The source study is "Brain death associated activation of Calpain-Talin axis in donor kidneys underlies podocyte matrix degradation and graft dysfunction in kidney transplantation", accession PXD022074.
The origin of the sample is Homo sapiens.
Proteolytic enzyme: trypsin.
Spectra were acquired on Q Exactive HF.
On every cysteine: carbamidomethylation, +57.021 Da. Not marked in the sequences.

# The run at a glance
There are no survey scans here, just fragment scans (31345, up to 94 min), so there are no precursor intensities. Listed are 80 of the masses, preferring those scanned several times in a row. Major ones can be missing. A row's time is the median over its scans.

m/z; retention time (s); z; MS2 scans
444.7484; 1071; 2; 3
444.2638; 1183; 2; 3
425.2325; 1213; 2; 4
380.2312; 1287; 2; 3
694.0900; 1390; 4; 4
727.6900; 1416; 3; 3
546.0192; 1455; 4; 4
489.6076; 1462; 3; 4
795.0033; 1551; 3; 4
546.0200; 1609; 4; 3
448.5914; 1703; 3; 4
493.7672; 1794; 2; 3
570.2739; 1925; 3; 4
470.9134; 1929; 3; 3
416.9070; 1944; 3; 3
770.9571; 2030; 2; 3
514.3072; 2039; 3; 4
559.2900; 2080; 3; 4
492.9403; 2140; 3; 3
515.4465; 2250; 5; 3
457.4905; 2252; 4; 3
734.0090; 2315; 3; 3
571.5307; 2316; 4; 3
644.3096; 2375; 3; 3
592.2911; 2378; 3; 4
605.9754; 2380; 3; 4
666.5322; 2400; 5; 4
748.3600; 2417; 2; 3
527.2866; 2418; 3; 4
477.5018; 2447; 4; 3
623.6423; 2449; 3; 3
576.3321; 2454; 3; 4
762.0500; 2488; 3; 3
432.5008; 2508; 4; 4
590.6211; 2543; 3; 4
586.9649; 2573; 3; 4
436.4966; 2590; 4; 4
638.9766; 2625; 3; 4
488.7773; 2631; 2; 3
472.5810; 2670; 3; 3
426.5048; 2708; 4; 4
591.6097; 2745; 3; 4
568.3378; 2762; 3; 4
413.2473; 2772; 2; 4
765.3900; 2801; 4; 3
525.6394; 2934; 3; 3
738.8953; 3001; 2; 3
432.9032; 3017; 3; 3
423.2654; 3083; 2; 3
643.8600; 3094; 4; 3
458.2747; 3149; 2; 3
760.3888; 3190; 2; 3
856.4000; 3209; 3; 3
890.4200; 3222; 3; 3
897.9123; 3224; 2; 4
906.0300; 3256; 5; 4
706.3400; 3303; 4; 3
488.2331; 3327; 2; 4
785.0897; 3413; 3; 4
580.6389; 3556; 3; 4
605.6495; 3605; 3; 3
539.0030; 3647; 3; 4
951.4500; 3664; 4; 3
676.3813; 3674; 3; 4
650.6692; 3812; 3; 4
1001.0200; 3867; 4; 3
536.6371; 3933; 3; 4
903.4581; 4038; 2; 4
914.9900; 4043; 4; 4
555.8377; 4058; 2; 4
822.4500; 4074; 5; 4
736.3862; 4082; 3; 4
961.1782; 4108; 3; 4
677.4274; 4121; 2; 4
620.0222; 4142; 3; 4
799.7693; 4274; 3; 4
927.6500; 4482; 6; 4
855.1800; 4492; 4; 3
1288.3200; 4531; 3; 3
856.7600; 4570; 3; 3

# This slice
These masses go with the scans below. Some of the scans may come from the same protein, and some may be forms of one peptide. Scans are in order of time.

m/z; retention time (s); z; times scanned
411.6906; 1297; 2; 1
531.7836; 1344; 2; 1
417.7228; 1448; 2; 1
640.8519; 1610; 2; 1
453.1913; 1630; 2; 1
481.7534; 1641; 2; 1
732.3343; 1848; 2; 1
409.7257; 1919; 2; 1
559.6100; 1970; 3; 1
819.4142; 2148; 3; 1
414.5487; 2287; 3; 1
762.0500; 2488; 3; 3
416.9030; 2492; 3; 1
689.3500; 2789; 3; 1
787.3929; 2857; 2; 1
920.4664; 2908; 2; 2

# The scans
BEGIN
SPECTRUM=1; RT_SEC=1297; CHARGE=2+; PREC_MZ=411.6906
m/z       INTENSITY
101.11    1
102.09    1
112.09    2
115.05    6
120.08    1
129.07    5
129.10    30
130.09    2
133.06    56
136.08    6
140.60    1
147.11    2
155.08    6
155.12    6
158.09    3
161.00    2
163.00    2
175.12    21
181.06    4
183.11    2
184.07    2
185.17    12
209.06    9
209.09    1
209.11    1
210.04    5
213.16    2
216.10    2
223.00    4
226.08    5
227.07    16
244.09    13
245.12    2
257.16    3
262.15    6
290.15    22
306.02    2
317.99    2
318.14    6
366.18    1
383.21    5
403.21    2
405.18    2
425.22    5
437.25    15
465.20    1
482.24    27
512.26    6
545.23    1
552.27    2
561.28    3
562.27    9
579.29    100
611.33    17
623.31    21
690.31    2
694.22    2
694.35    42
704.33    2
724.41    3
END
Ions assigned:
- y1+ +R, 175.12
- y2+ +S, 262.15
- y3+ +Y, 425.22
- y4+ +G, 482.24
- y5+ +P, 579.29
- y5++, 290.15
- b2+ +DQ, 244.09
- y1-NH3+, 158.09
- y2-NH3+, 245.12
- y5-H2O+, 561.28
- y5-NH3+, 562.27
- b2-H2O+, 226.08
- b2-NH3+, 227.07
- a2+, 216.10
- internal PG, 155.08
- internal PGY, 318.14
- internal PGYS, 405.18
- immonium R-NH3, 112.09
- immonium Y, 136.08
Rank 1: DQPGYSR
P(correct): 99%
From: C-type mannose receptor 2 (MRC2, Q9UBG0)
Looks chimeric with: KAADYVR, charge 2, m/z 411.73; its peaks: y3+ 437.25, y4+ 552.27, y5+ 623.31, y6+ 694.35

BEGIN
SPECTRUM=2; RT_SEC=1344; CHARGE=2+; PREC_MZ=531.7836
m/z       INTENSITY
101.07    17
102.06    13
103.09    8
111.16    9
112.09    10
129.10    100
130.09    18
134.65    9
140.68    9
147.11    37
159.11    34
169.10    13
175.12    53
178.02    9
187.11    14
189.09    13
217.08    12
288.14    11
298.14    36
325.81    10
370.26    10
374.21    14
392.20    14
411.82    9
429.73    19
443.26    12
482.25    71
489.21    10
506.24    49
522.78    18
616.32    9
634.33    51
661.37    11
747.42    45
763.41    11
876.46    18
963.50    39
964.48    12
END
Ions assigned:
- y1+ +K, 147.11
- y3+ +NM, 392.20
- y4+ +N, 506.24
- y5+ +K, 634.33
- y6+ +L, 747.42
- y6++, 374.21
- y7+ +E, 876.46
- y8+ +S, 963.50
- y8++, 482.25
- b2+ +VS, 187.11
- y1-H2O+, 129.10
- y1-NH3+, 130.09
- y4-NH3+, 489.21
- y7-H2O++, 429.73
- b2-H2O+, 169.10
- b3-H2O+, 298.14
- a2+, 159.11
- parent-H2O++, 522.78
- internal SE-CO, 189.09
- internal SE, 217.08
- immonium E, 102.06
Rank 1: VSELKNNMK
P(correct): 99%
From: Golgin subfamily A member 3 (GOLGA3, Q08378)

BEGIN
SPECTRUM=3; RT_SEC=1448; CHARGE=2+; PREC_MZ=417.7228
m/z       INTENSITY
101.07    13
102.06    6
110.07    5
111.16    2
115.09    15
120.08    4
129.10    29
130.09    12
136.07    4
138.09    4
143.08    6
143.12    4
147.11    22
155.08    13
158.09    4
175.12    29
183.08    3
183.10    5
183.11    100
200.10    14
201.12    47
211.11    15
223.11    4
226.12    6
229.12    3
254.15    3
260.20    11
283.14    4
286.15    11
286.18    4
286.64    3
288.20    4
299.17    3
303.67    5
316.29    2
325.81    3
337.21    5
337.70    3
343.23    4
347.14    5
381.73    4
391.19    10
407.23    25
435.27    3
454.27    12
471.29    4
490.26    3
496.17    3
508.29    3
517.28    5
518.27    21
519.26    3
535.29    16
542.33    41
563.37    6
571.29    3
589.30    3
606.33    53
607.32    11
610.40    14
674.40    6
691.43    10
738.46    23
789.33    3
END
Ions assigned:
- y1+ +K, 147.11
- y2+ +L, 260.20
- y3+ +M[+15.9949], 407.23
- y4+ +Q, 535.29
- y5+ +A, 606.33
- y5++, 303.67
- b2+ +EV, 229.12
- y1-H2O+, 129.10
- y1-NH3+, 130.09
- y3-CH4SO+, 343.23
- y4-CH4SO+, 471.29
- y4-H2O+, 517.28
- y4-NH3+, 518.27
- y5-CH4SO+, 542.33
- y5-NH3+, 589.30
- b2-H2O+, 211.11
- a1+, 102.06
- a2+, 201.12
- internal VAQ, 299.17
- internal AQM[+15.9949], 347.14
- immonium Q, 101.07
Rank 1: EVAQM[+15.9949]LK
P(correct): 99%
From: Tensin-1 (TNS1, Q9HBL0)

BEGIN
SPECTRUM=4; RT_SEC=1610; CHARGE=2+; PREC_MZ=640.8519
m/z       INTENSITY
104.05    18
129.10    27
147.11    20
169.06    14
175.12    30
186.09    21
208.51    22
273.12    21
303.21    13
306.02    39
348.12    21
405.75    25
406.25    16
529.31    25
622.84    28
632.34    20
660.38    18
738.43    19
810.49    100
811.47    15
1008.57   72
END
Ions assigned:
- y1+ +R, 175.12
- y2+ +K, 303.21
- y4+ +PE, 529.31
- y7+ +PAL, 810.49
- y7++, 405.75
- y9+ +PT, 1008.57
- b2+ +QG, 186.09
- b3+ +S, 273.12
- b2-NH3+, 169.06
- parent-NH3++, 632.34
Rank 1: QGSPTPALPEKR
P(correct): 99%
From: Tensin-1 (TNS1, Q9HBL0)

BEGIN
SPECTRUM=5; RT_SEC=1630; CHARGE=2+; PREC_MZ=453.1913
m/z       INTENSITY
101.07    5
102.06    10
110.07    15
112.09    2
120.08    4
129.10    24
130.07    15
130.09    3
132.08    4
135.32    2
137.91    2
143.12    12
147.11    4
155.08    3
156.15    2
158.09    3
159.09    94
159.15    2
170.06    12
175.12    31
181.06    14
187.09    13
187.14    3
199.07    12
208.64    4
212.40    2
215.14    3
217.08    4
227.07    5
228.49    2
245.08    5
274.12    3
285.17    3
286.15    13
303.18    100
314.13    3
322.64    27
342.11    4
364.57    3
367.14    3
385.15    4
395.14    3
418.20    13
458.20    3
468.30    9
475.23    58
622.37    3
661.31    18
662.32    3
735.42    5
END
Ions assigned:
- y1+ +R, 175.12
- y2+ +Q, 303.18
- y3+ +D, 418.20
- y4+ +G, 475.23
- y5+ +W, 661.31
- b2+ +ED, 245.08
- y1-NH3+, 158.09
- y2-H2O+, 285.17
- y2-NH3+, 286.15
- y4-NH3+, 458.20
- y5-NH3++, 322.64
- b2-H2O+, 227.07
- a1+, 102.06
- a2+, 217.08
- immonium Q, 101.07
- immonium R-NH3, 112.09
- immonium W, 159.09
Rank 1: EDWGDQR
P(correct): 99%
From: C-type mannose receptor 2 (MRC2, Q9UBG0)

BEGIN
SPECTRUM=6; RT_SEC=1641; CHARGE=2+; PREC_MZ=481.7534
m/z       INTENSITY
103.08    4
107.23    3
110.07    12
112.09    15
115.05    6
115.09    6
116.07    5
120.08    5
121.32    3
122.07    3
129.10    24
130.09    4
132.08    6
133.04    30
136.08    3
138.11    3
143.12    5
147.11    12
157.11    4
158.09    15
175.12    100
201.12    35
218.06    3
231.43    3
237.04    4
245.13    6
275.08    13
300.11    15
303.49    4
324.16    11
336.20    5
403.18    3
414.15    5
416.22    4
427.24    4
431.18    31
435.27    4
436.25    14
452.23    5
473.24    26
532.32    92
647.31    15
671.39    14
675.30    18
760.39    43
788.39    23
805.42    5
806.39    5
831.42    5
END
Ions assigned:
- y1+ +R, 175.12
- y3+ +FL, 435.27
- y4+ +P, 532.32
- b2+ +GG, 115.05
- b3+ +C, 275.08
- b4+ +R, 431.18
- b6+ +PF, 675.30
- b7+ +L, 788.39
- y1-H2O+, 157.11
- y1-NH3+, 158.09
- y5-NH3+, 671.39
- y5-NH3++, 336.20
- y6-NH3+, 831.42
- y6-NH3++, 416.22
- b4-NH3+, 414.15
- a4+, 403.18
- a6+, 647.31
- a7+, 760.39
- parent-NH3++, 473.24
- internal GC, 218.06
- internal PF, 245.13
- immonium R-NH3, 112.09
- immonium F, 120.08
- immonium C(cam), 133.04
Rank 1: GGCRPFLR
P(correct): 99%
From: Tensin-1 (TNS1, Q9HBL0)

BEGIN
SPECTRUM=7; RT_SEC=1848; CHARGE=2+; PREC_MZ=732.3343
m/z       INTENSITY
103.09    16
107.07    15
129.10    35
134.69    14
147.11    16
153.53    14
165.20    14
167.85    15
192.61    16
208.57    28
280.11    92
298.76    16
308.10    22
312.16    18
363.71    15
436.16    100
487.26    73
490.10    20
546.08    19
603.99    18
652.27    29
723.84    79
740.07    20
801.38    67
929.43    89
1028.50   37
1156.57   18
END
Ions assigned:
- y4+, 487.26
- y7+ +GQE, 801.38
- y8+ +Q, 929.43
- y9+ +V, 1028.50
- y10+ +Q, 1156.57
- b2+ +CF, 308.10
- b3+ +Q, 436.16
- a2+, 280.11
Rank 1: CFQVQGQEPQSR
P(correct): 90%
From: C-type mannose receptor 2 (MRC2, Q9UBG0)

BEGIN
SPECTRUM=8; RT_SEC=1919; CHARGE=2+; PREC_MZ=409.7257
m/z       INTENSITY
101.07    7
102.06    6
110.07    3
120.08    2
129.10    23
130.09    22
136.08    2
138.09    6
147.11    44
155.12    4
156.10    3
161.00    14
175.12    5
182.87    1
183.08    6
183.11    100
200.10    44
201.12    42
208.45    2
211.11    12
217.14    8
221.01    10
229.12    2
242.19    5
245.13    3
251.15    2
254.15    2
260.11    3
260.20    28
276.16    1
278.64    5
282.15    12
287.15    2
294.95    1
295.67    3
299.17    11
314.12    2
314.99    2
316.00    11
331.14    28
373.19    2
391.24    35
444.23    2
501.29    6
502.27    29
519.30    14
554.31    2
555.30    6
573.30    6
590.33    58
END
Relative to scan 3, the neutral mass is about 15.99 Da lighter. The peaks in common include that scan's b2+, y1+ and y2+. Moved by the same mass, divided by the ion's charge: scan 3's y3+ to 391.24, y4+ to 519.30, y5+ to 590.33, y5++ to 295.67.
Ions assigned:
- y1+ +K, 147.11
- y2+ +L, 260.20
- y3+ +M, 391.24
- y4+ +Q, 519.30
- y5+ +A, 590.33
- y5++, 295.67
- b2+ +EV, 229.12
- y1-H2O+, 129.10
- y1-NH3+, 130.09
- y2-H2O+, 242.19
- y4-H2O+, 501.29
- y4-NH3+, 502.27
- y5-NH3+, 573.30
- y5-NH3++, 287.15
- b2-H2O+, 211.11
- b3-H2O+, 282.15
- a1+, 102.06
- a2+, 201.12
- internal AQ, 200.10
- internal ML-CO, 217.14
- internal ML, 245.13
- internal QM, 260.11
- internal VAQ, 299.17
- internal AQM, 331.14
- internal QML, 373.19
- internal AQML, 444.23
- immonium Q, 101.07
Rank 1: EVAQMLK
P(correct): 99%
From: Tensin-1 (TNS1, Q9HBL0)

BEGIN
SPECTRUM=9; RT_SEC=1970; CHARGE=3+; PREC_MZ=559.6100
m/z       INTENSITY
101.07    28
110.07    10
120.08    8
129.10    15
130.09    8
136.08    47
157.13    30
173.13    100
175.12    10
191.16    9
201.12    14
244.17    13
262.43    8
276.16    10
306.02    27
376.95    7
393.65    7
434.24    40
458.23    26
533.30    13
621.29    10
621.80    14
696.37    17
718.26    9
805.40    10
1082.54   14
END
Ions assigned:
- y1+ +R, 175.12
- y4+ +GTT, 434.24
- y5+ +V, 533.30
- y6+ +Y, 696.37
- y10+, 1082.54
- b2+ +TV, 201.12
- a2+, 173.13
- a3+, 244.17
- immonium H, 110.07
- immonium Y, 136.08
Rank 1: TVAEGHGDTLYVGTTR
P(correct): 90%
From: Echinoderm microtubule-associated protein-like 2 (EML2, O95834)

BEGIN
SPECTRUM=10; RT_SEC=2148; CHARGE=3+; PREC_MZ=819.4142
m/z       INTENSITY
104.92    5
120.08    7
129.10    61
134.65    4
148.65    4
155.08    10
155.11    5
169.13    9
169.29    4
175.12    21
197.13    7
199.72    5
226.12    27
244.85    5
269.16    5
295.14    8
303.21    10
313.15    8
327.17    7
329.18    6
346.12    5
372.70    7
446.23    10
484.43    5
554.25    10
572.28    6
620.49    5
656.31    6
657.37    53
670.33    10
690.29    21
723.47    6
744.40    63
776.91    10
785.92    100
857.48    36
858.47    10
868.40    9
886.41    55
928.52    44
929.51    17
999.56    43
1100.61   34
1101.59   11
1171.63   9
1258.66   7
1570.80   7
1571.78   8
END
Ions assigned:
- y1+ +R, 175.12
- y2+ +K, 303.21
- y5+ +PQE, 657.37
- y5++, 329.18
- y6+ +S, 744.40
- y6++, 372.70
- y7+ +L, 857.48
- y8+ +A, 928.52
- y9+ +A, 999.56
- y10+ +T, 1100.61
- y11+ +A, 1171.63
- y12+ +S, 1258.66
- y16+, 1570.80
- y16++, 785.92
- b4+, 446.23
- b6+ +DE, 690.29
- b8+ +PV, 886.41
- y16-H2O++, 776.91
- b3-H2O+, 327.17
- b8-H2O+, 868.40
- internal PG, 155.08
- internal PV-CO, 169.13
- internal PV, 197.13
- internal PQ, 226.12
- internal SPQ-H2O, 295.14
- internal SPQ, 313.15
- internal TDE, 346.12
Rank 1: TDKTDEPVPGASSATAALSPQEKR
P(correct): 99%
From: Tensin-1 (TNS1, Q9HBL0)

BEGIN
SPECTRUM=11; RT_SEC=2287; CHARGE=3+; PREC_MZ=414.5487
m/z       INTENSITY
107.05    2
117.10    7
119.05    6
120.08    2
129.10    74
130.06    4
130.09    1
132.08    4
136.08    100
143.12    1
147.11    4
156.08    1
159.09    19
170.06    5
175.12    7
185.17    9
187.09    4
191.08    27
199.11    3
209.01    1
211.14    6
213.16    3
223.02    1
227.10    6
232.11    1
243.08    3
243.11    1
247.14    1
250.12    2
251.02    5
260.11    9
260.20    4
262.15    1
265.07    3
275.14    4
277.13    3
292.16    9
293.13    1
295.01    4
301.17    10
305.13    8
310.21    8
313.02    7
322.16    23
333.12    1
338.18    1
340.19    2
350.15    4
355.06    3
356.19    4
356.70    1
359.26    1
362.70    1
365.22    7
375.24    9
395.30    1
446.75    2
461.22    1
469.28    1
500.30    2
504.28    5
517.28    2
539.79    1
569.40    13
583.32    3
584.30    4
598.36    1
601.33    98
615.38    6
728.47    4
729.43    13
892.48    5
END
Ions assigned:
- y1+ +R, 175.12
- y2+ +S, 262.15
- y3+ +I, 375.24
- y4+ +E, 504.28
- y5+ +P, 601.33
- y5++, 301.17
- y6+ +K, 729.43
- y6++, 365.22
- y7+ +Y, 892.48
- y7++, 446.75
- y8++ +W, 539.79
- b2+ +YW, 350.15
- y5-H2O+, 583.32
- y5-NH3+, 584.30
- y5-H2O++, 292.16
- y6-NH3++, 356.70
- a2+, 322.16
- internal PE-CO, 199.11
- internal PE, 227.10
- internal PEI, 340.19
- immonium Y, 136.08
- immonium W, 159.09
Rank 1: YWYKPEISR
P(correct): 99%
From: Tensin-1 (TNS1, Q9HBL0)

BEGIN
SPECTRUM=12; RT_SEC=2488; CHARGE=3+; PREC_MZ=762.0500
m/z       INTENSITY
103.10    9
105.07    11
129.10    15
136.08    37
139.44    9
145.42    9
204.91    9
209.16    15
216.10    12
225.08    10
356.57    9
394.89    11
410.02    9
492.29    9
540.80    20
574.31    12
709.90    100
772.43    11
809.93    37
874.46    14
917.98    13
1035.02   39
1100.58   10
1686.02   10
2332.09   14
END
Ions assigned:
- y11++, 540.80
- y14++ +PQL, 709.90
- y16++ +AE, 809.93
- y17++ +E, 874.46
- y18++ +S, 917.98
- y20++ +SF, 1035.02
- b2+ +SQ, 216.10
Rank 1: SQSFSEAEPQLPPAPVRGGSSR
P(correct): 90%
From: Tensin-1 (TNS1, Q9HBL0)

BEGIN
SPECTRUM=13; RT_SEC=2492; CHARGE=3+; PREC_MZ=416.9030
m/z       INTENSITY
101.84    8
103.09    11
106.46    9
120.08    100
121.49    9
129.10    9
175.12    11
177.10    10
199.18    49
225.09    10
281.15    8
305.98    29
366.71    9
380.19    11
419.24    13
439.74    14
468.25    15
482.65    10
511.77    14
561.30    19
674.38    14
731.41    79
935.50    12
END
Ions assigned:
- y4+, 561.30
- y5+ +L, 674.38
- y6+ +G, 731.41
- y7++ +F, 439.74
- y8+ +G, 935.50
- y8++, 468.25
- y9++ +S, 511.77
- y1-H2O+, 129.10
- a2+, 199.18
- immonium F, 120.08
Rank 1: LLSGFGLEREK
P(correct): 99%
From: Tensin-1 (TNS1, Q9HBL0)

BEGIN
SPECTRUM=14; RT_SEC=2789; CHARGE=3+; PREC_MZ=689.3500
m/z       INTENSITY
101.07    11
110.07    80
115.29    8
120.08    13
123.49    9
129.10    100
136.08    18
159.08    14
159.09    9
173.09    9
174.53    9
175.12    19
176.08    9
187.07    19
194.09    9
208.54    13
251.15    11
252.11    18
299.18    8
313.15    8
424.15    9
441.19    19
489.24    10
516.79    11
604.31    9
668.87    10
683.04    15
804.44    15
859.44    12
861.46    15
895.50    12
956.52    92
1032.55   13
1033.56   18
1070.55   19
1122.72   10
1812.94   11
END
Ions assigned: -
Rank 1: none found

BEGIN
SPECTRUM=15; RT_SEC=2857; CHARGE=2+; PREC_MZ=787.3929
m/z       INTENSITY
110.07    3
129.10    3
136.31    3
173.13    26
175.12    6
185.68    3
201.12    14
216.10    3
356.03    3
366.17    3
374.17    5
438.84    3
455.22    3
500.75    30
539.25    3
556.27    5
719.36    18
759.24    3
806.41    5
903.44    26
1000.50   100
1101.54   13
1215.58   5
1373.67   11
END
Ions assigned:
- y1+ +R, 175.12
- y6+, 719.36
- y7+ +S, 806.41
- y8+ +P, 903.44
- y9+ +P, 1000.50
- y9++, 500.75
- y10+ +T, 1101.54
- y11+ +N, 1215.58
- y13+ +GT, 1373.67
- b2+ +TV, 201.12
- b5-H2O+, 455.22
- b6-H2O+, 556.27
- a2+, 173.13
- internal TN, 216.10
- internal GTNT, 374.17
Rank 1: TVGTNTPPSPGFGWR
P(correct): 99%
From: Tensin-1 (TNS1, Q9HBL0)

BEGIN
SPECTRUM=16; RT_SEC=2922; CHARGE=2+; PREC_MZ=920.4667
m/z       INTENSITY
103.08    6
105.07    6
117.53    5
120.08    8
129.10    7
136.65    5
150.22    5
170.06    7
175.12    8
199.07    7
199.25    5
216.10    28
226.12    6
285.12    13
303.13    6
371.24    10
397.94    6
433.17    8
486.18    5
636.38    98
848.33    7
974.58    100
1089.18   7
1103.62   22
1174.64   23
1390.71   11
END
Ions assigned:
- y1+ +R, 175.12
- y3+ +PV, 371.24
- y6+ +PPA, 636.38
- y9+ +PQL, 974.58
- y10+ +E, 1103.62
- y11+ +A, 1174.64
- y13+ +SE, 1390.71
- b2+ +SQ, 216.10
- b3+ +S, 303.13
- b2-NH3+, 199.07
- b3-H2O+, 285.12
- b4-NH3+, 433.17
- b8-H2O+, 848.33
- internal PQ, 226.12
- immonium F, 120.08
Rank 1: SQSFSEAEPQLPPAPVR
P(correct): 99%
From: Tensin-1 (TNS1, Q9HBL0)

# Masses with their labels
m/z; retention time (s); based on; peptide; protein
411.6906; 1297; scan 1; DQPGYSR; MRC2
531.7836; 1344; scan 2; VSELKNNMK; GOLGA3
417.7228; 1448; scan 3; EVAQM[+15.9949]LK; TNS1
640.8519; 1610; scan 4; QGSPTPALPEKR; TNS1
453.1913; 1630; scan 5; EDWGDQR; MRC2
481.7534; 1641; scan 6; GGCRPFLR; TNS1
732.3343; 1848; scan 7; CFQVQGQEPQSR; MRC2
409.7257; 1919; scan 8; EVAQMLK; TNS1
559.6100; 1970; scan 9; TVAEGHGDTLYVGTTR; EML2
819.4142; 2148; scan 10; TDKTDEPVPGASSATAALSPQEKR; TNS1
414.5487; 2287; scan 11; YWYKPEISR; TNS1
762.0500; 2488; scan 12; SQSFSEAEPQLPPAPVRGGSSR; TNS1
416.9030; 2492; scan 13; LLSGFGLEREK; TNS1
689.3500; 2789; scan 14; unknown; -
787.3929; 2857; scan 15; TVGTNTPPSPGFGWR; TNS1
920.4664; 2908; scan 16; SQSFSEAEPQLPPAPVR; TNS1

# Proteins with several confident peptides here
- Scans 1, 5 and 7: 3 peptides of C-type mannose receptor 2 (MRC2, Q9UBG0). These scans cover residues 609-615, 935-941 and 983-994 of its 1479 residues.
- Scans 3, 4, 6, 8, 10, 11, 12, 13, 15 and 16: 9 peptides of Tensin-1 (TNS1, Q9HBL0). These scans cover residues 167-173, 326-333, 540-563, 568-578, 744-765, 1288-1302, 1483-1494 and 1566-1574 of its 1839 residues.